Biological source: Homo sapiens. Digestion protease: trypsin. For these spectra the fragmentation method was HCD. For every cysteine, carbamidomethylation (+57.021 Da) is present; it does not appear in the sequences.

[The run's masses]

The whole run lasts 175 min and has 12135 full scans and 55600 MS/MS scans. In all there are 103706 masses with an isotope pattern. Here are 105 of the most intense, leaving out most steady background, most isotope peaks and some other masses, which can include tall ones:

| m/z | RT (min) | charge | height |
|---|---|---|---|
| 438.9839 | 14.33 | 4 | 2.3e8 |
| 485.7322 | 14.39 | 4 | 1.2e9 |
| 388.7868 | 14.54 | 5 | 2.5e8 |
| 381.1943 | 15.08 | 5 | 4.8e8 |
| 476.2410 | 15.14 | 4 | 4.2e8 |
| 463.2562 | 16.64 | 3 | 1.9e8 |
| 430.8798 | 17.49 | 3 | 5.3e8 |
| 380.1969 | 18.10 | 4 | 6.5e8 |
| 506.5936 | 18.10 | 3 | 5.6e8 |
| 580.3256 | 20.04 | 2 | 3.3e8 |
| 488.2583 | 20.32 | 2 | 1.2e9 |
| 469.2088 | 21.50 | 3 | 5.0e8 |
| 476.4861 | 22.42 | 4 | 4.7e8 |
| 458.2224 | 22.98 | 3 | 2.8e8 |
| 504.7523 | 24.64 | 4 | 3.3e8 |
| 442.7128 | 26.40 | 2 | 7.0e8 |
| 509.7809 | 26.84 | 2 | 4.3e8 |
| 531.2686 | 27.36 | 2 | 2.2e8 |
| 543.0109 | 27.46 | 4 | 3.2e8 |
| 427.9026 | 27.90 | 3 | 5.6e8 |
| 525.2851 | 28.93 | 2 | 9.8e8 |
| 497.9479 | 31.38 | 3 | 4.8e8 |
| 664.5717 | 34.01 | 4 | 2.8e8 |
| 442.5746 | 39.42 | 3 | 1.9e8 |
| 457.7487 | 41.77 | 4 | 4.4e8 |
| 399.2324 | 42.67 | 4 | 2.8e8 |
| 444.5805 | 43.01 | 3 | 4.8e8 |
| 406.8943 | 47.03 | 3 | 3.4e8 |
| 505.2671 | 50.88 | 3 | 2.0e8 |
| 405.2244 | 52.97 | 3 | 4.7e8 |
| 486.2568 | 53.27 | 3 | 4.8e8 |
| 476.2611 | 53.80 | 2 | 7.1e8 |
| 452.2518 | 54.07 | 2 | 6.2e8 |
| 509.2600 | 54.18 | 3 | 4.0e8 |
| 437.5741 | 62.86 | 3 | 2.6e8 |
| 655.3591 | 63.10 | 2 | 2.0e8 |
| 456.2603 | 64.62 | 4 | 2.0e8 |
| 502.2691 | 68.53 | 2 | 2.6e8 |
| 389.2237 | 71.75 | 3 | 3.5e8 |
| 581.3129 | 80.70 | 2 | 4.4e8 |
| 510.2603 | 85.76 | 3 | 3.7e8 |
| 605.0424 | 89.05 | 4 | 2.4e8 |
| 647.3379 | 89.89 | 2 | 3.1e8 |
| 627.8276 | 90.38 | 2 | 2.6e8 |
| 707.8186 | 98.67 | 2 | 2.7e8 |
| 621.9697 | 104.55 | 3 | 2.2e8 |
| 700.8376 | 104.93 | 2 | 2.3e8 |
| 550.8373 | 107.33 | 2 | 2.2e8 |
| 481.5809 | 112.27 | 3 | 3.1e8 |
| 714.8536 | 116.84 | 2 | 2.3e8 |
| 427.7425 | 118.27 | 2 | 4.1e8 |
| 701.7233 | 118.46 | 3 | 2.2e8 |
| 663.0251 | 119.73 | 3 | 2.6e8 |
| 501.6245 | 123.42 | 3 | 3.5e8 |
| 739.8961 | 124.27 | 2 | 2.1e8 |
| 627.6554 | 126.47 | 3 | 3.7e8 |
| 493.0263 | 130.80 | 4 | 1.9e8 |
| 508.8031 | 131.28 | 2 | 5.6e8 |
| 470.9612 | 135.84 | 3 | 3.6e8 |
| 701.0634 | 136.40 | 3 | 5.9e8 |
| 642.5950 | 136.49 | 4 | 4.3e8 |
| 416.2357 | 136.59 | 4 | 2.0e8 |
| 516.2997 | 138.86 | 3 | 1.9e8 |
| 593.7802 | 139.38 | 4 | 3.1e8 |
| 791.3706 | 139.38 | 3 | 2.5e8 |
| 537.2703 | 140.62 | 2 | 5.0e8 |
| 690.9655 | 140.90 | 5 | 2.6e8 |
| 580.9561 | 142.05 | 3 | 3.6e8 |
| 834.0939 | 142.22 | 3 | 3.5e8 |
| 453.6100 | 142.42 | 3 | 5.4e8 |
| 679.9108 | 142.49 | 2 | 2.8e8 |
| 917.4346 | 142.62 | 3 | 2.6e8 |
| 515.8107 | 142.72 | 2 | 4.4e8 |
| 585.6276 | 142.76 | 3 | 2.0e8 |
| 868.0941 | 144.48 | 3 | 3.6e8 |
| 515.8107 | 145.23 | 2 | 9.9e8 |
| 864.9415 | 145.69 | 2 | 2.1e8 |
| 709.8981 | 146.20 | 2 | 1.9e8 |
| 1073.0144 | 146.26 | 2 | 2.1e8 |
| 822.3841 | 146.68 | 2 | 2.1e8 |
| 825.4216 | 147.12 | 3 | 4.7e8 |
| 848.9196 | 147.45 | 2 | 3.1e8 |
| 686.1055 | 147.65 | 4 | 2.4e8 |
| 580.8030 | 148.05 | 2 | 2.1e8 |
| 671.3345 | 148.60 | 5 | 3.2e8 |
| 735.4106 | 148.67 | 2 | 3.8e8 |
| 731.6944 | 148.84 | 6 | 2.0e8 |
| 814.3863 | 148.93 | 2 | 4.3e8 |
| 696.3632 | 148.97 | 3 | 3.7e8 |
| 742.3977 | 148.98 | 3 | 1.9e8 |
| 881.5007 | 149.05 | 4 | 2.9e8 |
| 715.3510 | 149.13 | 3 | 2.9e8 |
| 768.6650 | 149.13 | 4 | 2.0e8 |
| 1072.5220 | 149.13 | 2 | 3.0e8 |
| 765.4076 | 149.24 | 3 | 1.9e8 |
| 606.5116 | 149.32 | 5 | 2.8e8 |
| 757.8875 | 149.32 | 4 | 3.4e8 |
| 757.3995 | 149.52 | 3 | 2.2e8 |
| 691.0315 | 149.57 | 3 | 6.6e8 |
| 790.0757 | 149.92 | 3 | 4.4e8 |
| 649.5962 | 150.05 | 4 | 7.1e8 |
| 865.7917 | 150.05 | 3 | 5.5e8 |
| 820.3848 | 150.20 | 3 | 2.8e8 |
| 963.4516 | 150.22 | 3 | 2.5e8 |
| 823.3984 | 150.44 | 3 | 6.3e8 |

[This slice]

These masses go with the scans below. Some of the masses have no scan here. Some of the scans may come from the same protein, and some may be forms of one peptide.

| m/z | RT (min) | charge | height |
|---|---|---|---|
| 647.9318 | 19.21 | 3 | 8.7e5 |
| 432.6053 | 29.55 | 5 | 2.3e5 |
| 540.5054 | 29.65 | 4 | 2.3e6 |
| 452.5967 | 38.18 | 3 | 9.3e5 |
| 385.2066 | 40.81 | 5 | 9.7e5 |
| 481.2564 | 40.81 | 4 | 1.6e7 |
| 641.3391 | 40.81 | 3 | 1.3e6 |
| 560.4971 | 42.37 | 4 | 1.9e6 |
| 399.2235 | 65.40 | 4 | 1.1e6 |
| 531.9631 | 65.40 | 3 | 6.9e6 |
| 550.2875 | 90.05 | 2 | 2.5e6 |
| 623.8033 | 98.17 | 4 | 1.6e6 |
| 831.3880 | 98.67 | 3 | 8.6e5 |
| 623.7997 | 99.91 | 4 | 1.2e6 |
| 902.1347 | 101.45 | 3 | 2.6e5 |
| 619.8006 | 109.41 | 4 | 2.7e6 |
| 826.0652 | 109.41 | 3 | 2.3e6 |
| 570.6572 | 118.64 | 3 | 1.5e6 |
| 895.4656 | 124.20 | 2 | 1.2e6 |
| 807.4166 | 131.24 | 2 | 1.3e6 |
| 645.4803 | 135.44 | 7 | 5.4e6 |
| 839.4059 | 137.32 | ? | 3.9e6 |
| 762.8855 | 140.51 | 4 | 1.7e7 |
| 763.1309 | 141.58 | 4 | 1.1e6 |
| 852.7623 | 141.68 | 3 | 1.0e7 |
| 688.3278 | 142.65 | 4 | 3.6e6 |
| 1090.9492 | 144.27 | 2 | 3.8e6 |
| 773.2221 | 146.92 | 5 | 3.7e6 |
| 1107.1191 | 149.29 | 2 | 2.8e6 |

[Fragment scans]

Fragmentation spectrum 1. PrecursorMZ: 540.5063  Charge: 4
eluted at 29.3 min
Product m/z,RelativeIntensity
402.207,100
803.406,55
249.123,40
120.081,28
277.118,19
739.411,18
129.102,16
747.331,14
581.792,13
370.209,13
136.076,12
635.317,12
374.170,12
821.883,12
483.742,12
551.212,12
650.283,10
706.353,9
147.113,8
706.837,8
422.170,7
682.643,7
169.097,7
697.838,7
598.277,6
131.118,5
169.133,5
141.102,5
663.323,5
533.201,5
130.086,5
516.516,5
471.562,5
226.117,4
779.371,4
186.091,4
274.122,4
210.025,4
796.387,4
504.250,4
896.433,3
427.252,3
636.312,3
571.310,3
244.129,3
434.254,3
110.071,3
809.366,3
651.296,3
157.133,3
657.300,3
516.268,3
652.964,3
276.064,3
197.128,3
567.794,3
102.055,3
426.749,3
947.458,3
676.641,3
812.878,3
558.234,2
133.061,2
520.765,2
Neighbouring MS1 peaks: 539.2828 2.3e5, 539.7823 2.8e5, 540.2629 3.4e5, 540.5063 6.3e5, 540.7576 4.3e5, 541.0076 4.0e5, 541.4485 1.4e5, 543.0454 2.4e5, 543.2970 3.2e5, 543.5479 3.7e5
Plausible peptides:
* LCDKPASPRHYSPVECDK: 0.99
Source protein: Disks large homolog 2 (DLG2, Q15700)
Labelled peaks:
147.11  y1 +K
422.17  y3 +CD
551.21  y4 +E
650.28  y5 +V
747.33  y6 +P
374.17  y6(2+)
821.88  y14(2+)
682.64  y17(3+) +CDK
274.12  b2 +LC
581.79  b10(2+)
663.32  b11(2+) +Y
706.84  b12(2+) +S
471.56  b12(3+)
129.10  y1-H2O
130.09  y1-NH3
244.13  y2-H2O
533.20  y4-H2O
812.88  y14-H2O(2+)
697.84  b12-H2O(2+)
796.39  b14-NH3(2+)
102.06  immonium E
110.07  immonium H
136.08  immonium Y

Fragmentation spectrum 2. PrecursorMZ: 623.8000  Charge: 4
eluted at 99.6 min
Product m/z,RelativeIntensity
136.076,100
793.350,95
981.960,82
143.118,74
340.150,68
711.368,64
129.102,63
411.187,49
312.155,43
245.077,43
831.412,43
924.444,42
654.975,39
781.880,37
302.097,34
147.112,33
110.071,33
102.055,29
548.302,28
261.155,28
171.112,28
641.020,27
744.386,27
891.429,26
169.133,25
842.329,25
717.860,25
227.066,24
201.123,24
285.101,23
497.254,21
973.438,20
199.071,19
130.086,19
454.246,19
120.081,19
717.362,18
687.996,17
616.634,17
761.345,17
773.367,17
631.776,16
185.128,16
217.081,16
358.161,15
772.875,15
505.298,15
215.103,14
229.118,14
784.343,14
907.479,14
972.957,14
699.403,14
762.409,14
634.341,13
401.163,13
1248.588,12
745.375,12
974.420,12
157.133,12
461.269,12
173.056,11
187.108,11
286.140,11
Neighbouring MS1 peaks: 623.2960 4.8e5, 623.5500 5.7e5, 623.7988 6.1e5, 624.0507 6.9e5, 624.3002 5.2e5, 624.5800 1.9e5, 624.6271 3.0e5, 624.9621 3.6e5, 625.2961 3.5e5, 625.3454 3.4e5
Plausible peptides:
* HM[+15.9949]LVDDDYTRPPEPVYSTVNK: 0.99
Source protein: Disks large homolog 2 (DLG2, Q15700)
Labelled peaks:
147.11  y1 +K
261.16  y2 +N
461.27  y4 +TV
548.30  y5 +S
711.37  y6 +Y
907.48  y8 +PV
454.25  y8(2+)
744.39  y13(2+)
285.10  b2 +HM[+15.9949]
497.25  b4 +LV
842.33  b7 +DDD
631.78  b10(2+) +YTR
793.35  b13(2+) +PPE
972.96  b16(2+) +PVY
129.10  y1-H2O
130.09  y1-NH3
784.34  b13-H2O(2+)
102.06  immonium E
110.07  immonium H
136.08  immonium Y

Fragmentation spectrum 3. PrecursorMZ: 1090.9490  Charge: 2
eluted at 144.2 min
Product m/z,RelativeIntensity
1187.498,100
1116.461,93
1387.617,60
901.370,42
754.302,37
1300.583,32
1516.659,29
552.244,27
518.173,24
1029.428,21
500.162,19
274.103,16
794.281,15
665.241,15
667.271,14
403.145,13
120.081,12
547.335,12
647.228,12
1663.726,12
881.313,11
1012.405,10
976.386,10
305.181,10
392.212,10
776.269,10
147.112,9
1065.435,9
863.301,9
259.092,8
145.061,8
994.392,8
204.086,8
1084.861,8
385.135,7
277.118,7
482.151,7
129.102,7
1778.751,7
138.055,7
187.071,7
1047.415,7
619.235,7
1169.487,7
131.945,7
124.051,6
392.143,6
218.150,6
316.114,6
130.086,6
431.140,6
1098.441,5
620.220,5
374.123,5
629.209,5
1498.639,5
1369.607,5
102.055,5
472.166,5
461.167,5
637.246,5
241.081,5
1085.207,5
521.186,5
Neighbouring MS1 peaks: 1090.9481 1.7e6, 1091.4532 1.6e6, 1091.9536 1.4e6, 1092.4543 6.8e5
Plausible peptides:
* SGEEDFESLASQFSDCSSAK: 0.99
Source protein: Peptidyl-prolyl cis-trans isomerase NIMA-interacting 1 (PIN1, Q13526)
Labelled peaks:
147.11  y1 +K
218.15  y2 +A
305.18  y3 +S
392.21  y4 +S
552.24  y5 +C
667.27  y6 +D
754.30  y7 +S
901.37  y8 +F
1029.43  y9 +Q
1116.46  y10 +S
1187.50  y11 +A
1300.58  y12 +L
1387.62  y13 +S
1516.66  y14 +E
1663.73  y15 +F
1778.75  y16 +D
145.06  b2 +SG
274.10  b3 +E
403.15  b4 +E
518.17  b5 +D
665.24  b6 +F
794.28  b7 +E
881.31  b8 +S
994.39  b9 +L
1065.44  b10 +A
129.10  y1-H2O
130.09  y1-NH3
1012.41  y9-NH3
1098.44  y10-H2O
1169.49  y11-H2O
1369.61  y13-H2O
1498.64  y14-H2O
385.14  b4-H2O
500.16  b5-H2O
647.23  b6-H2O
776.27  b7-H2O
863.30  b8-H2O
976.39  b9-H2O
637.25  a6
187.07  int. GE
241.08  int. EE-H2O
259.09  int. EE
277.12  int. FE
316.11  int. GEE
392.14  int. EDF
431.14  int. GEED
521.19  int. EEDF
102.06  immonium E
120.08  immonium F

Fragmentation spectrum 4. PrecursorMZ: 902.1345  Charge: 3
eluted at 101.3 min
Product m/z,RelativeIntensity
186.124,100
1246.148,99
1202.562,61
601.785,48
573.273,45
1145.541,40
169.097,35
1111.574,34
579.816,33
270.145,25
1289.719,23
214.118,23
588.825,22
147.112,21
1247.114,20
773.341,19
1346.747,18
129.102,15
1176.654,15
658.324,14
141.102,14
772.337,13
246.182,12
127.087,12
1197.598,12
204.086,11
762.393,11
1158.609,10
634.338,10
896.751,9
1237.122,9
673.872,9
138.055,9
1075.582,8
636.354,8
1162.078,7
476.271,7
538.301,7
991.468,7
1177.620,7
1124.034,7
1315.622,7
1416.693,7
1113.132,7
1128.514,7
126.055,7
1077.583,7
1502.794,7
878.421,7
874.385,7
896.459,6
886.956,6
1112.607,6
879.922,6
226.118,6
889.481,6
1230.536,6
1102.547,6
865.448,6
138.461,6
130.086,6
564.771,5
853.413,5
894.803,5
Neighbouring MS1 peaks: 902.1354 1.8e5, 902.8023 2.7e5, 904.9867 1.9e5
Plausible peptides:
* NVPATPPRTGSPLTIGPGNDQSATEVK: 0.99
Source protein: SH3-containing GRB2-like protein 3-interacting protein 1 (SGIP1, Q9BQI5)
Labelled peaks:
147.11  y1 +K
246.18  y2 +V
476.27  y4 +TE
634.34  y6 +SA
762.39  y7 +Q
991.47  y9 +ND
1145.54  y11 +PG
573.27  y11(2+)
1202.56  y12 +G
601.79  y12(2+)
658.32  y13(2+) +I
1416.69  y14 +T
1111.57  y22(2+)
1246.15  y25(2+) +PAT
214.12  b2 +NV
129.10  y1-H2O
130.09  y1-NH3
1128.51  y11-NH3
1237.12  y25-H2O(2+)
186.12  a2
896.46  precursor-NH3(3+)
141.10  int. PA-CO
169.10  int. PA
270.15  int. PAT

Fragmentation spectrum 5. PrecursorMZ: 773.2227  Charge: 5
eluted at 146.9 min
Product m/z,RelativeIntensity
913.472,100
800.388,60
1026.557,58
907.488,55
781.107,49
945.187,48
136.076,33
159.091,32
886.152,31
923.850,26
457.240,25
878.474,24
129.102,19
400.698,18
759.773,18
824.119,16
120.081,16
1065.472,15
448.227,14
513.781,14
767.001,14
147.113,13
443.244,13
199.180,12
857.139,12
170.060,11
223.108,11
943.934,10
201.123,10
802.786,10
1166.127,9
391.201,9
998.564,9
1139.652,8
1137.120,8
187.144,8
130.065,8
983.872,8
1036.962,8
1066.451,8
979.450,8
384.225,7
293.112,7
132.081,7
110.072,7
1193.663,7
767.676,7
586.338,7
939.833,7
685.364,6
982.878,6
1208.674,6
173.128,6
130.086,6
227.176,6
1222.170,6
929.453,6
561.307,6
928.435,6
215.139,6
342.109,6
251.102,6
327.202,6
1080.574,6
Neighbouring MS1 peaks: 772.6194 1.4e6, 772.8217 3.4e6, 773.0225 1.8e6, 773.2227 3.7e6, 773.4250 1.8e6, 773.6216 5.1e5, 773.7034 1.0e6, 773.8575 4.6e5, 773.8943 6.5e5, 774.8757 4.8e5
Plausible peptides:
* TLRGQEDLILSYEPVTRQEINYTRPVIILGPM[+15.9949]K selected as M+3: 0.55
* TLRGQEDLILSYEPVTRQEINYTRPVIILGP[+15.9949]MK selected as M+3: 0.30
* none of these: 0.15
These differ only in where the modification sits.
Source protein: a variant or close relative of Disks large homolog 2 (DLG2, Q15700)
Labelled peaks for the first candidate:
147.11  y1 +K
391.20  y3 +PM[+15.9949]
448.23  y4 +G
561.31  y5 +L
781.11  y20(3+)
824.12  y21(3+) +E
878.47  y22(3+) +Y
907.49  y23(3+) +S
945.19  y24(3+) +L
982.88  y25(3+) +I
215.14  b2 +TL
685.36  b6
800.39  b7 +D
400.70  b7(2+)
913.47  b8 +L
457.24  b8(2+)
1026.56  b9 +I
513.78  b9(2+)
1139.65  b10 +L
129.10  y1-H2O
130.09  y1-NH3
327.20  y3-CH4SO
384.23  y4-CH4SO
1208.67  b11-H2O
187.14  a2
998.56  a9
173.13  int. LS-CO
199.18  int. LI-CO
201.12  int. LS
223.11  int. SY-CO
227.18  int. LI
251.10  int. SY
293.11  int. YE
136.08  immonium Y

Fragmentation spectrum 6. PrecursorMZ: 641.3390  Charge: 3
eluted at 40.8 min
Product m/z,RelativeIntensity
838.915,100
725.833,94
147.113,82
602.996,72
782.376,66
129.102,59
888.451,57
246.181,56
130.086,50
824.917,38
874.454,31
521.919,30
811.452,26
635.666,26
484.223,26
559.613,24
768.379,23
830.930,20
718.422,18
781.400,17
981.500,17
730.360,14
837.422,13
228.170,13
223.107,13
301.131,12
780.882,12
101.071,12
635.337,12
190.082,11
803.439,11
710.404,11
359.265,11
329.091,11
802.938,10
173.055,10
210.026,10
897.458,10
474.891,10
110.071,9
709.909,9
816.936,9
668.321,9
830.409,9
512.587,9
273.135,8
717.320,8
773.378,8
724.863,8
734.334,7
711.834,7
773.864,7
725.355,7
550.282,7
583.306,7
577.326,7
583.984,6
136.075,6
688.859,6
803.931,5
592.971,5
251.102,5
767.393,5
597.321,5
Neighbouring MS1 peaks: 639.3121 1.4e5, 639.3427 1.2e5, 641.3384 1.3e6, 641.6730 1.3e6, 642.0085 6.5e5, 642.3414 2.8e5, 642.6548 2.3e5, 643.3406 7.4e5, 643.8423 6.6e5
Plausible peptides:
* N[+0.9840]GQGEPARVRCSHLLVK: 0.90
Source protein: Peptidyl-prolyl cis-trans isomerase NIMA-interacting 1 (PIN1, Q13526)
Labelled peaks:
147.11  y1 +K
246.18  y2 +V
359.27  y3 +L
718.42  y12(2+)
811.45  y14(2+) +GE
603.00  y16(3+) +GQ
173.06  b2 +N[+0.9840]G
725.83  b13(2+)
782.38  b14(2+) +L
838.92  b15(2+) +L
888.45  b16(2+) +V
129.10  y1-H2O
130.09  y1-NH3
228.17  y2-H2O
709.91  y12-NH3(2+)
802.94  y14-NH3(2+)
717.32  b13-NH3(2+)
773.86  b14-NH3(2+)
830.41  b15-NH3(2+)
635.34  precursor-H2O(3+)
635.67  precursor-NH3(3+)
101.07  immonium Q
110.07  immonium H
803.44  y14-NH3(2+)+i

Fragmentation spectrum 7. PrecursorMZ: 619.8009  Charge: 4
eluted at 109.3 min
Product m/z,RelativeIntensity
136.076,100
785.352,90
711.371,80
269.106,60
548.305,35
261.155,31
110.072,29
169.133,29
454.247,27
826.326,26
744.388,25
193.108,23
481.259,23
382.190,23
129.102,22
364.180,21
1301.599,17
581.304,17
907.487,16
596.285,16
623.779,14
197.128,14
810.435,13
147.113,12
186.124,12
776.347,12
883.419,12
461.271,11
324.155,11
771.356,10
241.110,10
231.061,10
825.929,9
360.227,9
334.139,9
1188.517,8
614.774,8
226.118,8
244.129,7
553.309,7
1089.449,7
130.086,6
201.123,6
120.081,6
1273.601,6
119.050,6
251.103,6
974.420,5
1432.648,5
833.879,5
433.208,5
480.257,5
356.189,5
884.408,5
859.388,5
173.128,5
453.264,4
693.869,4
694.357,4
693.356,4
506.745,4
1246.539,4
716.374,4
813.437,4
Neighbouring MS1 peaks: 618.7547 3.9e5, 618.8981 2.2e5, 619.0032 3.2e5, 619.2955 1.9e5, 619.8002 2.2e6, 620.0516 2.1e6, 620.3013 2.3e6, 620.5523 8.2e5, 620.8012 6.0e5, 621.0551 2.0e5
Compared with scan 2, the neutral mass is about 16.00 Da lighter. Shared peaks include scan 2's y1, y2, y4, y5, y6, y8 and y8(2+). Moved by the same mass, divided by the ion's charge: that scan's b2 to 269.11, b4 to 481.26, b10(2+) to 623.78, b13(2+) to 785.35.
Plausible peptides:
* HMLVDDDYTRPPEPVYSTVNK: 0.99
Source protein: Disks large homolog 2 (DLG2, Q15700)
Labelled peaks:
147.11  y1 +K
261.16  y2 +N
360.23  y3 +V
461.27  y4 +T
548.31  y5 +S
711.37  y6 +Y
356.19  y6(2+)
810.44  y7 +V
907.49  y8 +P
454.25  y8(2+)
693.87  y12(2+)
825.93  y14(2+) +YT
269.11  b2 +HM
382.19  b3 +L
481.26  b4 +V
596.29  b5 +D
623.78  b10(2+)
785.35  b13(2+) +PPE
833.88  b14(2+) +P
883.42  b15(2+) +V
129.10  y1-H2O
130.09  y1-NH3
244.13  y2-NH3
693.36  y6-H2O
364.18  b3-H2O
614.77  b10-H2O(2+)
776.35  b13-H2O(2+)
241.11  a2
453.26  a4
169.13  int. PV-CO
173.13  int. TV-CO
197.13  int. PV
201.12  int. TV
231.06  int. DD
251.10  int. YS
324.16  int. PPE
480.26  int. RPPE
110.07  immonium H
136.08  immonium Y

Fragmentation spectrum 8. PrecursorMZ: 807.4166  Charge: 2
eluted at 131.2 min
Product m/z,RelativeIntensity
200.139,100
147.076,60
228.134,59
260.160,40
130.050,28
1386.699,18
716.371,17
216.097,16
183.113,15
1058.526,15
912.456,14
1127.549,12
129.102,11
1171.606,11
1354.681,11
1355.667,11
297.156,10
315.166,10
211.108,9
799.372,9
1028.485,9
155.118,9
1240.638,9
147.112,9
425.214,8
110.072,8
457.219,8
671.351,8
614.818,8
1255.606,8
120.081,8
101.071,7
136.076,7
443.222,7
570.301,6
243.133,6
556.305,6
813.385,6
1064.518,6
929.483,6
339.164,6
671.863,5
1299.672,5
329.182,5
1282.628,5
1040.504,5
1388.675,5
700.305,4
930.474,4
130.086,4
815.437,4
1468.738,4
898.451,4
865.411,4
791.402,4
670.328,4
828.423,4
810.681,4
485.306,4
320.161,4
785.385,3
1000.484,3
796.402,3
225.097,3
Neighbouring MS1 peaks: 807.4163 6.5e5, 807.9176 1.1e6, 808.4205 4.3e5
Plausible peptides:
* NLSQIENVHGYVLQ: 0.99
Source protein: Disks large homolog 2 (DLG2, Q15700)
Labelled peaks:
147.08  y1 +Q
260.16  y2 +L
716.37  y6
815.44  y7 +V
929.48  y8 +N
1058.53  y9 +E
1171.61  y10 +I
1299.67  y11 +Q
1386.70  y12 +S
228.13  b2 +NL
315.17  b3 +S
443.22  b4 +Q
556.31  b5 +I
1255.61  b11
1354.68  b12 +V
130.05  y1-NH3
243.13  y2-NH3
912.46  y8-NH3
211.11  b2-NH3
297.16  b3-H2O
425.21  b4-H2O
200.14  a2
216.10  int. SQ
320.16  int. GYV
329.18  int. LSQ
457.22  int. VHGY
101.07  immonium Q
110.07  immonium H
136.08  immonium Y

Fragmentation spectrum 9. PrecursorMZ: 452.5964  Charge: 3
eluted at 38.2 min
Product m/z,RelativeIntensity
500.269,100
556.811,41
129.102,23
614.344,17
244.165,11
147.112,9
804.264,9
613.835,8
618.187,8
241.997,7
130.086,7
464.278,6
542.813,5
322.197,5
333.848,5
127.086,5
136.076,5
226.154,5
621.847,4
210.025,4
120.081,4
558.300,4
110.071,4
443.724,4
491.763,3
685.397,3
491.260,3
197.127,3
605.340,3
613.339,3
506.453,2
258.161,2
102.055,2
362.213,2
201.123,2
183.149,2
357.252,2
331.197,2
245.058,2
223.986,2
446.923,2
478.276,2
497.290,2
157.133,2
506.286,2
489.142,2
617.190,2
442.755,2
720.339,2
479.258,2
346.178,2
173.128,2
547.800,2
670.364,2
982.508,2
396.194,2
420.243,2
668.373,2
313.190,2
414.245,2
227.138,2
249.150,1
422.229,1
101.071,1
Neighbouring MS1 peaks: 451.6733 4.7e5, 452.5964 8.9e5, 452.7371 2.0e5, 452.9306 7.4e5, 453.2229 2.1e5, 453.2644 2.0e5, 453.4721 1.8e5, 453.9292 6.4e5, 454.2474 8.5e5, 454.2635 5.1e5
Plausible peptides:
* LSRNSIGRDIPK: 0.99
Source protein: Large ribosomal subunit protein uL1m (MRPL1, Q9BYD6)
Labelled peaks:
147.11  y1 +K
244.17  y2 +P
357.25  y3 +I
685.40  y6 +GRD
621.85  y11(2+)
201.12  b2 +LS
558.30  b5 +RNS
442.76  b8(2+) +IGR
500.27  b9(2+) +D
556.81  b10(2+) +I
605.34  b11(2+) +P
129.10  y1-H2O
130.09  y1-NH3
226.15  y2-H2O
227.14  y2-NH3
668.37  y6-NH3
613.34  y11-NH3(2+)
982.51  b9-NH3
491.26  b9-H2O(2+)
547.80  b10-H2O(2+)
173.13  a2
446.92  precursor-NH3(3+)
414.25  int. SIGR
491.76  b9-H2O(2+)+i

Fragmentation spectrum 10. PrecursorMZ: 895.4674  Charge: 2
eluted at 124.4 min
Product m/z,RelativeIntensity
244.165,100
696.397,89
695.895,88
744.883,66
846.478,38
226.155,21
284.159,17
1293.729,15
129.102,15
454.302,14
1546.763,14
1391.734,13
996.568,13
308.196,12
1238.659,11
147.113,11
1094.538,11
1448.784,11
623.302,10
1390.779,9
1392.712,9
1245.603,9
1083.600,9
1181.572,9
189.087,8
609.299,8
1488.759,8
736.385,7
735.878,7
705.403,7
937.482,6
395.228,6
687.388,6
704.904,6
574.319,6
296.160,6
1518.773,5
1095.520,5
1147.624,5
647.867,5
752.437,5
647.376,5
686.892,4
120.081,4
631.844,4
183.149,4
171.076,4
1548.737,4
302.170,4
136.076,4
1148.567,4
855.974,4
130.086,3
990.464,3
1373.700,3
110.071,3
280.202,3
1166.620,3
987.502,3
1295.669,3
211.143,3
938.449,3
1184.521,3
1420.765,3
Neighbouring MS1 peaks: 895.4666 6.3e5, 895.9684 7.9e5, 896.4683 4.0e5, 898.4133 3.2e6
Plausible peptides:
* TSLPPISPGRYS[+79.9663]PIPK: 0.90
Source protein: Disks large homolog 2 (DLG2, Q15700)
Labelled peaks:
147.11  y1 +K
244.17  y2 +P
454.30  y4 +PI
1094.54  y9
1181.57  y10 +S
1488.76  y13 +PPI
744.88  y13(2+)
189.09  b2 +TS
302.17  b3 +L
696.40  b7
1546.76  b14
129.10  y1-H2O
130.09  y1-NH3
226.16  y2-H2O
996.57  y9-H3PO4
1083.60  y10-H3PO4
1293.73  y12-H3PO4
1373.70  y12-H2O
1390.78  y13-H3PO4
695.90  y13-H3PO4(2+)
735.88  y13-H2O(2+)
752.44  y14-H3PO4(2+)
171.08  b2-H2O
284.16  b3-H2O
1238.66  b12-H3PO4
1448.78  b14-H3PO4
1518.77  a14
846.48  precursor-H3PO4(2+)
183.15  int. LP-CO
211.14  int. LP
308.20  int. LPP
395.23  int. SLPP
136.08  immonium Y
736.39  y13-H2O(2+)+i

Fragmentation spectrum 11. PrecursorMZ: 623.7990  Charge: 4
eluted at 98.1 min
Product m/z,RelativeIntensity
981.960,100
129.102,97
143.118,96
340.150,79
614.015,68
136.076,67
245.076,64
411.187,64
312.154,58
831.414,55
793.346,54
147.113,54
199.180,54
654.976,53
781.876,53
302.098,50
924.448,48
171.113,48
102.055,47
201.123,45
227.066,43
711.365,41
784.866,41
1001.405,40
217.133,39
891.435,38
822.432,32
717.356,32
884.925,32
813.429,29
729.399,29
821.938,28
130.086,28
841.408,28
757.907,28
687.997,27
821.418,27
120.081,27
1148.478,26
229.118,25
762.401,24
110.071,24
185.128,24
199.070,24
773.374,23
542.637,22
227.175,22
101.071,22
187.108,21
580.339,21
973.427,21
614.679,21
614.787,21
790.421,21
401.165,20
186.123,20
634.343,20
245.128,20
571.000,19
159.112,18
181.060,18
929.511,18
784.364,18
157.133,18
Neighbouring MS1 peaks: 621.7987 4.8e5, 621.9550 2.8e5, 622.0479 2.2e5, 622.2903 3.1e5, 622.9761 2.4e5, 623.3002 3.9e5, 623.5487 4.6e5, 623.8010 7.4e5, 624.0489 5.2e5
The same precursor as scan 2. Recurring here: scan 2's b13(2+), y1 and y6.
Plausible peptides:
* HM[+15.9949]LVDDDYTRPPEPVYSTVNK: 0.60
* none of these: 0.40
Source protein: Disks large homolog 2 (DLG2, Q15700), if the peptide is right
Labelled peaks:
147.11  y1 +K
711.37  y6
793.35  b13(2+)
129.10  y1-H2O
130.09  y1-NH3
102.06  immonium E
110.07  immonium H
136.08  immonium Y

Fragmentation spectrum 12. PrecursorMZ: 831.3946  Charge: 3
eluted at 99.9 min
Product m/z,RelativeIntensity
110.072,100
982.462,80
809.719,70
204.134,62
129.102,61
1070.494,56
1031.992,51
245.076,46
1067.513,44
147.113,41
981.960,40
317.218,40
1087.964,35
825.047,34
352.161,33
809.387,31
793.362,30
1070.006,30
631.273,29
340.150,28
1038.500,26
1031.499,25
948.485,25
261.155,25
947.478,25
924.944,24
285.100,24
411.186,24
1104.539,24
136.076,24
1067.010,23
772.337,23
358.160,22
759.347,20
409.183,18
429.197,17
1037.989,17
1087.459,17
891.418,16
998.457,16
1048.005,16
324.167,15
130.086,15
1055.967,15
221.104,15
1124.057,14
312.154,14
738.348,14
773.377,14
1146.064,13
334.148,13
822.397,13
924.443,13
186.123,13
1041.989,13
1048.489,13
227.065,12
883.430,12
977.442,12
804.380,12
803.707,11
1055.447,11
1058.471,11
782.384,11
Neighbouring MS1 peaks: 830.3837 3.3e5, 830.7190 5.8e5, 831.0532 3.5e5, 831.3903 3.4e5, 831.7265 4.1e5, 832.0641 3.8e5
Same neutral mass as scan 2, in a different charge state and at about the same time. Recurring here: that scan's b2, b13(2+), y1 and y2.
Plausible peptides:
* HM[+15.9949]LVDDDYTRPPEPVYSTVNK: 0.90
Source protein: Disks large homolog 2 (DLG2, Q15700)
Labelled peaks:
147.11  y1 +K
261.16  y2 +N
883.43  y15(2+)
998.46  y17(2+) +DD
1048.01  y18(2+) +V
1104.54  y19(2+) +L
285.10  b2 +HM[+15.9949]
793.36  b13(2+)
891.42  b15(2+) +PV
129.10  y1-H2O
130.09  y1-NH3
221.10  b2-CH4SO
1058.47  b18-NH3(2+)
110.07  immonium H
136.08  immonium Y

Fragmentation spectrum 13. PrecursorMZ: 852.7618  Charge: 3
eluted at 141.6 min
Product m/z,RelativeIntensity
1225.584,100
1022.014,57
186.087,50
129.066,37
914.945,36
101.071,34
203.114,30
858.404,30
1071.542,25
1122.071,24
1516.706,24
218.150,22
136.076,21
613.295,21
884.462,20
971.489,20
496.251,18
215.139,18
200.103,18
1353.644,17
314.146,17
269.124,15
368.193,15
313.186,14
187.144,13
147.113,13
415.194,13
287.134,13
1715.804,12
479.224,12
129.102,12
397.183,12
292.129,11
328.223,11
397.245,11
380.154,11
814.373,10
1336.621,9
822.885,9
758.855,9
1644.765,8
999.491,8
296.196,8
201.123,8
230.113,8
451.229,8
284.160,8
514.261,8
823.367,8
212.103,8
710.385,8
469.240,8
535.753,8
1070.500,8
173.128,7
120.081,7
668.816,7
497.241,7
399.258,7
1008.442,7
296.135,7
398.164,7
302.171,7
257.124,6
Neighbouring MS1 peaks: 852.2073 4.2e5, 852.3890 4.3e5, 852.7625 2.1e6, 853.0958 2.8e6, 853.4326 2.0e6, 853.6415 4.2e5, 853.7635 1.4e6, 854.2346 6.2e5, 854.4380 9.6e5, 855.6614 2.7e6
Plausible peptides:
* GAGQTVTIIAQYQPEDYARFEAK: 0.99
Source protein: Disks large homolog 2 (DLG2, Q15700)
Labelled peaks:
147.11  y1 +K
218.15  y2 +A
884.46  y7
999.49  y8 +D
1225.58  y10 +PE
613.30  y10(2+)
1353.64  y11 +Q
1516.71  y12 +Y
758.86  y12(2+)
1644.77  y13 +Q
822.89  y13(2+)
1715.80  y14 +A
858.40  y14(2+)
914.95  y15(2+) +I
971.49  y16(2+) +I
1022.01  y17(2+) +T
1071.54  y18(2+) +V
1122.07  y19(2+) +T
129.07  b2 +GA
186.09  b3 +G
314.15  b4 +Q
415.19  b5 +T
514.26  b6 +V
129.10  y1-H2O
201.12  y2-NH3
1336.62  y11-NH3
668.82  y11-NH3(2+)
814.37  y13-NH3(2+)
296.14  b4-H2O
397.18  b5-H2O
398.16  b5-NH3
496.25  b6-H2O
710.39  b8-H2O
101.07  a2
187.14  int. TI-CO
200.10  int. AQ
212.10  int. QT-H2O
215.14  int. TI
230.11  int. QT
257.12  int. AGQ
269.12  int. GQT-H2O
284.16  int. TVT-H2O
287.13  int. GQT
292.13  int. QY
302.17  int. TVT
313.19  int. IAQ
328.22  int. TII
399.26  int. TIIA
120.08  immonium F
136.08  immonium Y

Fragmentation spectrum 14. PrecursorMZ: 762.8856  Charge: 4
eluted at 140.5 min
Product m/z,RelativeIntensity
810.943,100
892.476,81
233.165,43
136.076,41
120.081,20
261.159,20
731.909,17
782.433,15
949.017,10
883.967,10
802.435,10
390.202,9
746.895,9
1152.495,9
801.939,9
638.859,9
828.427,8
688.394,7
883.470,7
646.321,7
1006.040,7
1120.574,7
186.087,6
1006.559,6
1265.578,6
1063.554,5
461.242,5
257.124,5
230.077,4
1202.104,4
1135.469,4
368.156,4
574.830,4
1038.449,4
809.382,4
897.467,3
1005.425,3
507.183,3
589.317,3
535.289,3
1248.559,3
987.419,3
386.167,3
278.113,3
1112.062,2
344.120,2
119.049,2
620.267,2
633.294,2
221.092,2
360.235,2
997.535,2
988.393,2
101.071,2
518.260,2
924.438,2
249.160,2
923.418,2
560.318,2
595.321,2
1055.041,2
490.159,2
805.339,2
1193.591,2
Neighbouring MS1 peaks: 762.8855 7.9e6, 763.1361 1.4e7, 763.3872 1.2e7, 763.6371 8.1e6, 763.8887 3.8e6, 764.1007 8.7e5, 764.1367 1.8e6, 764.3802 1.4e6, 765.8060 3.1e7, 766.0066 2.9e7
Plausible peptides:
* FIEAGQYNDNLYGTSVQSVRFVAERGK: 0.99
Source protein: Disks large homolog 2 (DLG2, Q15700)
Labelled peaks:
360.24  y3 +RGK
560.32  y5 +AE
574.83  y10(2+)
638.86  y11(2+) +Q
688.39  y12(2+) +V
731.91  y13(2+) +S
782.43  y14(2+) +T
810.94  y15(2+) +G
892.48  y16(2+) +Y
595.32  y16(3+)
949.02  y17(2+) +L
1006.04  y18(2+) +N
1063.55  y19(2+) +D
1120.57  y20(2+) +N
1202.10  y21(2+) +Y
261.16  b2 +FI
390.20  b3 +E
461.24  b4 +A
518.26  b5 +G
646.32  b6 +Q
809.38  b7 +Y
923.42  b8 +N
1038.45  b9 +D
1152.50  b10 +N
1265.58  b11 +L
801.94  y15-H2O(2+)
802.44  y15-NH3(2+)
883.47  y16-H2O(2+)
883.97  y16-NH3(2+)
1055.04  y19-NH3(2+)
1112.06  y20-NH3(2+)
1193.59  y21-NH3(2+)
1135.47  b10-NH3
1248.56  b11-NH3
233.17  a2
186.09  int. GQ
221.09  int. YG
230.08  int. ND
257.12  int. AGQ
278.11  int. YN
344.12  int. NDN
386.17  int. EAGQ
507.18  int. YNDN
101.07  immonium Q
120.08  immonium F
136.08  immonium Y

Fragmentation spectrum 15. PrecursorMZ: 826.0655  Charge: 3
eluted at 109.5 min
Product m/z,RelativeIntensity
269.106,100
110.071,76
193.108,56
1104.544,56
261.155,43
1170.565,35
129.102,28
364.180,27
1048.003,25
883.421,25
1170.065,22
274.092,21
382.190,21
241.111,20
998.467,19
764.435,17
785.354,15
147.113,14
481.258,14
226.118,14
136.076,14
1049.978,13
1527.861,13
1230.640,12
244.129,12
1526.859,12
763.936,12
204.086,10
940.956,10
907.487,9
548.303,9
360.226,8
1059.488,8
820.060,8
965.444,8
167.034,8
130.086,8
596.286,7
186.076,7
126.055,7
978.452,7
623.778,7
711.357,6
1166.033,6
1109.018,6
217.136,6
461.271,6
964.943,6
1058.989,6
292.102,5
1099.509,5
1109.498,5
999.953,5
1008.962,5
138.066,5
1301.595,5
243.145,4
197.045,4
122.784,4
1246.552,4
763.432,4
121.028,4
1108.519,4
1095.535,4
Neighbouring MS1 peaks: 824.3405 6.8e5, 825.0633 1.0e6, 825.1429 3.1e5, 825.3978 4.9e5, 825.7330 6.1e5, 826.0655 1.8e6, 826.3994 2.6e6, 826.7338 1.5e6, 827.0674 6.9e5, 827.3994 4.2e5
Same neutral mass as scan 7, at another charge and at about the same time. The peaks in common include scan 7's b13(2+), b15(2+), y1, y2, y3, y4, y5 and y8.
Plausible peptides:
* HMLVDDDYTRPPEPVYSTVNK: 0.99
Source protein: Disks large homolog 2 (DLG2, Q15700)
Labelled peaks:
147.11  y1 +K
261.16  y2 +N
360.23  y3 +V
461.27  y4 +T
548.30  y5 +S
907.49  y8 +PVY
1230.64  y11 +PPE
940.96  y16(2+)
998.47  y17(2+) +D
1048.00  y18(2+) +V
1104.54  y19(2+) +L
1170.07  y20(2+) +M
269.11  b2 +HM
382.19  b3 +L
481.26  b4 +V
596.29  b5 +D
1246.55  b10
623.78  b10(2+)
785.35  b13(2+) +PPE
883.42  b15(2+) +PV
964.94  b16(2+) +Y
1058.99  b18(2+) +ST
1108.52  b19(2+) +V
129.10  y1-H2O
130.09  y1-NH3
243.15  y2-H2O
244.13  y2-NH3
1095.54  y19-H2O(2+)
364.18  b3-H2O
999.95  b17-NH3(2+)
1049.98  b18-H2O(2+)
1099.51  b19-H2O(2+)
241.11  a2
820.06  precursor-H2O(3+)
110.07  immonium H
136.08  immonium Y
965.44  b16(2+)+i
1059.49  b18(2+)+i
1109.02  b19(2+)+i
1170.57  y20(2+)+i

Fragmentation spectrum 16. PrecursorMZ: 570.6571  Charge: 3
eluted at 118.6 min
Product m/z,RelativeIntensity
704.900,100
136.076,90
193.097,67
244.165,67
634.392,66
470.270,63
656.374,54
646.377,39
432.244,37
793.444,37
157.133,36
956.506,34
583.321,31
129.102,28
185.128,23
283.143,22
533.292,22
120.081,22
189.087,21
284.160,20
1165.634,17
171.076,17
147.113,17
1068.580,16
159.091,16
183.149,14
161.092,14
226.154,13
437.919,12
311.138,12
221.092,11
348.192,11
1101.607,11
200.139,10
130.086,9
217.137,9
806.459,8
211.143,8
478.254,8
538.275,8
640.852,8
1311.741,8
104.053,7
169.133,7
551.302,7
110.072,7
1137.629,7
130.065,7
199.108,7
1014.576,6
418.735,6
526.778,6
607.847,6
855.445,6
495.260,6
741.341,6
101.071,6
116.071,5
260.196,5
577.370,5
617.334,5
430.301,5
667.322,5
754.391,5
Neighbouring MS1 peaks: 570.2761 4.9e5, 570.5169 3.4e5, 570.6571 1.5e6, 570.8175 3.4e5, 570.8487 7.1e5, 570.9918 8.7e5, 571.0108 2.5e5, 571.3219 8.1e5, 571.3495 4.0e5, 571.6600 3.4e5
Against scan 10, this peptide measures about 79.97 Da lighter. Shared peaks include that scan's b2, y1 and y2. Moved by the same mass, divided by the ion's charge: that scan's y9 to 1014.58, y10 to 1101.61, y13(2+) to 704.90.
Plausible peptides:
* TSLPPISPGRYSPIPK: 0.99
Source protein: Disks large homolog 2 (DLG2, Q15700)
Labelled peaks:
147.11  y1 +K
244.17  y2 +P
1014.58  y9
1101.61  y10 +S
551.30  y10(2+)
607.85  y11(2+) +I
1311.74  y12 +P
656.37  y12(2+)
704.90  y13(2+) +P
470.27  y13(3+)
189.09  b2 +TS
793.44  b8
129.10  y1-H2O
130.09  y1-NH3
226.15  y2-H2O
171.08  b2-H2O
284.16  b3-H2O
161.09  a2
136.08  immonium Y
Further peaks fit a co-eluting peptide: ALYFITPTSK, charge 2, m/z 570.82; its peaks: b2 185.13, b3 348.19, y4 432.24, b4 495.26, y5 533.29, y6 646.38, y8 956.51

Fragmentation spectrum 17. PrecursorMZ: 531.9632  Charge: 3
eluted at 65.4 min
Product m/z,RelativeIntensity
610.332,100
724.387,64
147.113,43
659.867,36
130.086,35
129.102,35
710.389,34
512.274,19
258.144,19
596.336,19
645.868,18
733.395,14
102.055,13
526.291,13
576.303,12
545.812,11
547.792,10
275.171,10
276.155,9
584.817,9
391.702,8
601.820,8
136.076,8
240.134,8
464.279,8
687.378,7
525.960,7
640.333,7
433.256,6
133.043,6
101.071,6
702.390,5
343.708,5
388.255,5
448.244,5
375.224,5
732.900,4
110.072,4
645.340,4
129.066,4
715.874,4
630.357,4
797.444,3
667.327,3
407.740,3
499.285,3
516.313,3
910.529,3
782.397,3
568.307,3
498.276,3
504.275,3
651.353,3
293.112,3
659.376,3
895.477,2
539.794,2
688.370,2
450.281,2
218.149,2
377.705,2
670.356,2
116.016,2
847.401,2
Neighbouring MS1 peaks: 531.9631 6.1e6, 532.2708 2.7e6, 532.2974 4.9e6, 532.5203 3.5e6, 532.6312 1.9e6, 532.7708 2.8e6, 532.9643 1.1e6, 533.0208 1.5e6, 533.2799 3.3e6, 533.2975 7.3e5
Plausible peptides:
* RLYPRQIYEVEK: 0.99
Source protein: Large ribosomal subunit protein uL1m (MRPL1, Q9BYD6)
Labelled peaks:
147.11  y1 +K
276.16  y2 +E
375.22  y3 +V
667.33  y5 +YE
433.26  b3 +RLY
343.71  b5(2+) +PR
407.74  b6(2+) +Q
464.28  b7(2+) +I
545.81  b8(2+) +Y
610.33  b9(2+) +E
659.87  b10(2+) +V
724.39  b11(2+) +E
129.10  y1-H2O
130.09  y1-NH3
258.14  y2-H2O
710.39  y11-H2O(2+)
797.44  b6-NH3
910.53  b7-NH3
601.82  b9-NH3(2+)
651.35  b10-NH3(2+)
715.87  b11-NH3(2+)
525.96  precursor-H2O(3+)
526.29  precursor-NH3(3+)
293.11  int. YE
101.07  immonium Q
102.06  immonium E
136.08  immonium Y

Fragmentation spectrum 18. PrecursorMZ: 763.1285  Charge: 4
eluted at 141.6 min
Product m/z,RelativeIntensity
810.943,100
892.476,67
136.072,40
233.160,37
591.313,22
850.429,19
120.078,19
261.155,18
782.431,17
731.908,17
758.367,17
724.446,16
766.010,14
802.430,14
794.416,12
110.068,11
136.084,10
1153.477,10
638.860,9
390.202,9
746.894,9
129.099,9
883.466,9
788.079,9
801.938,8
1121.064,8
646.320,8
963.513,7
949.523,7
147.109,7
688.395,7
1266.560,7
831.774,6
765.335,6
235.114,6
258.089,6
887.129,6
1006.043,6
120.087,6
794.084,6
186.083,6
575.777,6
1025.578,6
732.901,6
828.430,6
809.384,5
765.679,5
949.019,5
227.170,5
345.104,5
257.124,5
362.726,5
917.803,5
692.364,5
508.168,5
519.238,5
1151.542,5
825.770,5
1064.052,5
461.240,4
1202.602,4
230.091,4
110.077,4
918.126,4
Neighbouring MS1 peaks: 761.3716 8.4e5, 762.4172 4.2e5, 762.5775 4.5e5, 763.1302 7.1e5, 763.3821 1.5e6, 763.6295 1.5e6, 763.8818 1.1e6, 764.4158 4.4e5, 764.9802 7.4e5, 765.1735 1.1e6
Relative to scan 14, the neutral mass is about 0.97 Da heavier. The peaks in common include scan 14's y11(2+), y12(2+), y13(2+), y14(2+), y15(2+), y16(2+), y17(2+) and y18(2+). Moved by the same mass, divided by the ion's charge: that scan's b10 to 1153.48, b11 to 1266.56, y20(2+) to 1121.06, y21(2+) to 1202.60.
Plausible peptides:
* FIEAGQYN[+0.9840]DNLYGTSVQSVRFVAERGK: 0.60
* FIEAGQYNDN[+0.9840]LYGTSVQSVRFVAERGK: 0.30
These differ only in where the modification sits.
Source protein: Disks large homolog 2 (DLG2, Q15700)
Labelled peaks for the first candidate:
638.86  y11(2+)
688.40  y12(2+) +V
731.91  y13(2+) +S
782.43  y14(2+) +T
810.94  y15(2+) +G
892.48  y16(2+) +Y
949.02  y17(2+) +L
1006.04  y18(2+) +N
1121.06  y20(2+) +N[+0.9840]D
1202.60  y21(2+) +Y
390.20  b3 +FIE
461.24  b4 +A
646.32  b6 +GQ
809.38  b7 +Y
1153.48  b10 +N[+0.9840]DN
1266.56  b11 +L
801.94  y15-H2O(2+)
802.43  y15-NH3(2+)
883.47  y16-H2O(2+)
257.12  int. AGQ
345.10  int. N[+0.9840]DN
508.17  int. YN[+0.9840]DN
949.52  y17(2+)+i

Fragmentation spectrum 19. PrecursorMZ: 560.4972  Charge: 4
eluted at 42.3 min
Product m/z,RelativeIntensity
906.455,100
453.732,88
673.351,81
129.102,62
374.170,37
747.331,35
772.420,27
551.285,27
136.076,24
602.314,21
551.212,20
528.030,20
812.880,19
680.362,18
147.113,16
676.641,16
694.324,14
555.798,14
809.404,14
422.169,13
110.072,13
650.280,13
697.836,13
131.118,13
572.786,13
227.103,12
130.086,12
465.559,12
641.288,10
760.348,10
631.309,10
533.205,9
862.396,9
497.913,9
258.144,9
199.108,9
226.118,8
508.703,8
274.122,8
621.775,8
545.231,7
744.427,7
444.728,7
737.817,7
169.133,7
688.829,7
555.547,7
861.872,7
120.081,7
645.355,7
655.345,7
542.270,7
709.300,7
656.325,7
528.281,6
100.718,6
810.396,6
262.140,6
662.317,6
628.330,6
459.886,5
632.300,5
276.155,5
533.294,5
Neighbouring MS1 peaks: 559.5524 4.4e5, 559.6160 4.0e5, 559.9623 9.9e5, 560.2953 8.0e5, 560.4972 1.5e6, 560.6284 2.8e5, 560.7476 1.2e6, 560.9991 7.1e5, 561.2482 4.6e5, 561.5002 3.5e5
Compared with scan 1, this peptide measures about 79.96 Da heavier. Shared peaks include scan 1's b2, y1, y3, y4, y5, y6 and y6(2+). Shifted by that mass, divided by the ion's charge: scan 1's b10(2+) to 621.78, y14(2+) to 861.87, y17(3+) to 709.30.
Plausible peptides:
* LCDKPAS[+79.9663]PRHYSPVECDK: 0.95
Source protein: Disks large homolog 2 (DLG2, Q15700)
Labelled peaks:
147.11  y1 +K
262.14  y2 +D
422.17  y3 +C
551.21  y4 +E
650.28  y5 +V
747.33  y6 +P
374.17  y6(2+)
694.32  y11(2+)
861.87  y14(2+) +PAS[+79.9663]
709.30  y17(3+) +CDK
274.12  b2 +LC
621.78  b10(2+)
129.10  y1-H2O
130.09  y1-NH3
533.21  y4-H2O
812.88  y14-H3PO4(2+)
572.79  b10-H3PO4(2+)
697.84  b12-H3PO4(2+)
737.82  b12-H2O(2+)
110.07  immonium H
136.08  immonium Y

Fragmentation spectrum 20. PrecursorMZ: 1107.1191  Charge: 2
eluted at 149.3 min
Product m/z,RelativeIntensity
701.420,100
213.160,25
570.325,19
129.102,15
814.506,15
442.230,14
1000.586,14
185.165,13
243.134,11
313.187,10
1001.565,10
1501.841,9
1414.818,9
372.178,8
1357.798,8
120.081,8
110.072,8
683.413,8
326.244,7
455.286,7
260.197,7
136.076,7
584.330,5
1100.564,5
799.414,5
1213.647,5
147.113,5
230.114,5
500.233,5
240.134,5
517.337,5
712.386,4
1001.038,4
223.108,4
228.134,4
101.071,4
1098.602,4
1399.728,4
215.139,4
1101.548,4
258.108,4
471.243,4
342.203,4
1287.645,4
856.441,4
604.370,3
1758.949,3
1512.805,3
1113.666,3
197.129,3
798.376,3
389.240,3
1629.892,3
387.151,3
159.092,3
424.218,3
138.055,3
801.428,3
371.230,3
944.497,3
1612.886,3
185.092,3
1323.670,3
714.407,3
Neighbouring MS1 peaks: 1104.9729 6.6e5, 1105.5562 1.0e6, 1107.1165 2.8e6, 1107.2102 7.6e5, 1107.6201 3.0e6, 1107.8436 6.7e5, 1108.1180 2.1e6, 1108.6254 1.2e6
Plausible peptides:
* LVIEEQSGPFIWIPSKEKL: 0.99
Source protein: Disks large homolog 2 (DLG2, Q15700)
Labelled peaks:
260.20  y2 +KL
389.24  y3 +E
517.34  y4 +K
604.37  y5 +S
701.42  y6 +P
814.51  y7 +I
1000.59  y8 +W
1113.67  y9 +I
1357.80  y11 +PF
1414.82  y12 +G
1501.84  y13 +S
1629.89  y14 +Q
1758.95  y15 +E
944.50  y16(2+) +E
1001.04  y17(2+) +I
213.16  b2 +LV
326.24  b3 +I
455.29  b4 +E
584.33  b5 +E
712.39  b6 +Q
799.41  b7 +S
856.44  b8 +G
1100.56  b10 +PF
1213.65  b11 +I
1399.73  b12 +W
1512.81  b13 +I
371.23  y3-H2O
683.41  y6-H2O
1612.89  y14-NH3
185.17  a2
1098.60  precursor-NH3(2+)
185.09  int. PS
215.14  int. IE-CO
230.11  int. EQ-CO
243.13  int. IE
258.11  int. EQ
313.19  int. PSK
342.20  int. VIE
372.18  int. IEE
387.15  int. EEQ
442.23  int. PSKE
471.24  int. VIEE
500.23  int. IEEQ
570.33  int. PSKEK
101.07  immonium Q
120.08  immonium F
159.09  immonium W

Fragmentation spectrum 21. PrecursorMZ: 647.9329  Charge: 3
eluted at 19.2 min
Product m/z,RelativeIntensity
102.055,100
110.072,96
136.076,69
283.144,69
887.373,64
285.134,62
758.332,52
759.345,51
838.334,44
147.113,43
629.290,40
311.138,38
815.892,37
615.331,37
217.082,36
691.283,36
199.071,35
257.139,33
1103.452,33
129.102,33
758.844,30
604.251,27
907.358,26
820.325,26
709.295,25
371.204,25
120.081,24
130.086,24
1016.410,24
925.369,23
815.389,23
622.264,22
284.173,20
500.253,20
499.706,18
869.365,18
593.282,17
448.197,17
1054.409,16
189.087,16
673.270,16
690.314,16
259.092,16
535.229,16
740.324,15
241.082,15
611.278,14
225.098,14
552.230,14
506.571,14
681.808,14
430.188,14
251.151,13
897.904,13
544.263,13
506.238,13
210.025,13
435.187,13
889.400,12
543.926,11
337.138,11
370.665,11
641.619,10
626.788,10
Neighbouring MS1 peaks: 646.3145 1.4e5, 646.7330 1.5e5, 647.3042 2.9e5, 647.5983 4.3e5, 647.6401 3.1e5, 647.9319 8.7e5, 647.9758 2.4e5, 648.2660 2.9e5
Plausible peptides:
* HFYSSSESEEEEESHK selected as M+1: 0.99
Source protein: SH3-containing GRB2-like protein 3-interacting protein 1 (SGIP1, Q9BQI5)
Labelled peaks:
147.11  y1 +K
284.17  y2 +H
371.20  y3 +S
500.25  y4 +E
629.29  y5 +E
758.33  y6 +E
887.37  y7 +E
1016.41  y8 +E
1103.45  y9 +S
552.23  y9(2+)
285.13  b2 +HF
448.20  b3 +Y
535.23  b4 +S
622.26  b5 +S
709.30  b6 +S
838.33  b7 +E
925.37  b8 +S
1054.41  b9 +E
129.10  y1-H2O
130.09  y1-NH3
611.28  y5-H2O
740.32  y6-H2O
370.67  y6-H2O(2+)
869.37  y7-H2O
435.19  y7-H2O(2+)
499.71  y8-H2O(2+)
430.19  b3-H2O
604.25  b5-H2O
691.28  b6-H2O
820.33  b7-H2O
907.36  b8-H2O
257.14  a2
189.09  int. SE-CO
199.07  int. SE-H2O
217.08  int. SE
225.10  int. SH
241.08  int. EE-H2O
259.09  int. EE
283.14  int. FY-CO
311.14  int. FY
102.06  immonium E
110.07  immonium H
120.08  immonium F
136.08  immonium Y

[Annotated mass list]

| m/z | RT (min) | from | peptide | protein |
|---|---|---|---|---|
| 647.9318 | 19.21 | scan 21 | HFYSSSESEEEEESHK selected as M+1 | SGIP1 |
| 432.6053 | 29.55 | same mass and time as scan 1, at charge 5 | LCDKPASPRHYSPVECDK | DLG2 |
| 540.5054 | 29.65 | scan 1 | LCDKPASPRHYSPVECDK | DLG2 |
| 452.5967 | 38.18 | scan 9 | LSRNSIGRDIPK | MRPL1 |
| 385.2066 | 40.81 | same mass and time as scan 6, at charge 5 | N[+0.9840]GQGEPARVRCSHLLVK | PIN1 |
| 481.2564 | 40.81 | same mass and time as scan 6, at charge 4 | N[+0.9840]GQGEPARVRCSHLLVK | PIN1 |
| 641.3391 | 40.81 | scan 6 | N[+0.9840]GQGEPARVRCSHLLVK | PIN1 |
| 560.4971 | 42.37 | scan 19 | LCDKPAS[+79.9663]PRHYSPVECDK | DLG2 |
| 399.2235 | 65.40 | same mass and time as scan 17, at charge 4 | RLYPRQIYEVEK | MRPL1 |
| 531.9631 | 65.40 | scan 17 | RLYPRQIYEVEK | MRPL1 |
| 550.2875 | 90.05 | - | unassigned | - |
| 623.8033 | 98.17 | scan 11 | HM[+15.9949]LVDDDYTRPPEPVYSTVNK (uncertain) | DLG2, if the peptide is right |
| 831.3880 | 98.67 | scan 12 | HM[+15.9949]LVDDDYTRPPEPVYSTVNK | DLG2 |
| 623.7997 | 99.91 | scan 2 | HM[+15.9949]LVDDDYTRPPEPVYSTVNK | DLG2 |
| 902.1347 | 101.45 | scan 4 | NVPATPPRTGSPLTIGPGNDQSATEVK | SGIP1 |
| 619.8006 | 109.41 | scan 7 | HMLVDDDYTRPPEPVYSTVNK | DLG2 |
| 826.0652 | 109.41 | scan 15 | HMLVDDDYTRPPEPVYSTVNK | DLG2 |
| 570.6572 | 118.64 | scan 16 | TSLPPISPGRYSPIPK | DLG2 |
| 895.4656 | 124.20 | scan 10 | TSLPPISPGRYS[+79.9663]PIPK | DLG2 |
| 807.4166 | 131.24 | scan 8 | NLSQIENVHGYVLQ | DLG2 |
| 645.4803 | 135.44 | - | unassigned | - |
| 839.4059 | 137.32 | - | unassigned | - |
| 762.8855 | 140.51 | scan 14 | FIEAGQYNDNLYGTSVQSVRFVAERGK | DLG2 |
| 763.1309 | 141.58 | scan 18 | FIEAGQYN[+0.9840]DNLYGTSVQSVRFVAERGK (site uncertain) | DLG2 |
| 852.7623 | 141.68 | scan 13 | GAGQTVTIIAQYQPEDYARFEAK | DLG2 |
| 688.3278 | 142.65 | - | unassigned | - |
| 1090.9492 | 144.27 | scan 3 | SGEEDFESLASQFSDCSSAK | PIN1 |
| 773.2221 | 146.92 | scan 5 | TLRGQEDLILSYEPVTRQEINYTRPVIILGPM[+15.9949]K selected as M+3 (site uncertain) | a variant or close relative of DLG2 |
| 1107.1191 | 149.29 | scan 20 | LVIEEQSGPFIWIPSKEKL | DLG2 |

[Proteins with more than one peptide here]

- Scans 1, 2, 5, 7, 8, 10, 12, 13, 14, 15, 16, 18, 19 and 20: 8 peptides of Disks large homolog 2 (DLG2, Q15700) or of its close relatives. Scan 11 may belong here too.
- Scans 3 and 6: 2 peptides of Peptidyl-prolyl cis-trans isomerase NIMA-interacting 1 (PIN1, Q13526). These scans cover residues 47-63 and 98-117 of its 163 residues.
- Scans 4 and 21: 2 peptides of SH3-containing GRB2-like protein 3-interacting protein 1 (SGIP1, Q9BQI5). These scans cover residues 100-115 and 255-281 of its 828 residues.
- Scans 9 and 17: 2 peptides of Large ribosomal subunit protein uL1m (MRPL1, Q9BYD6). These scans cover residues 90-101 and 221-232 of its 325 residues.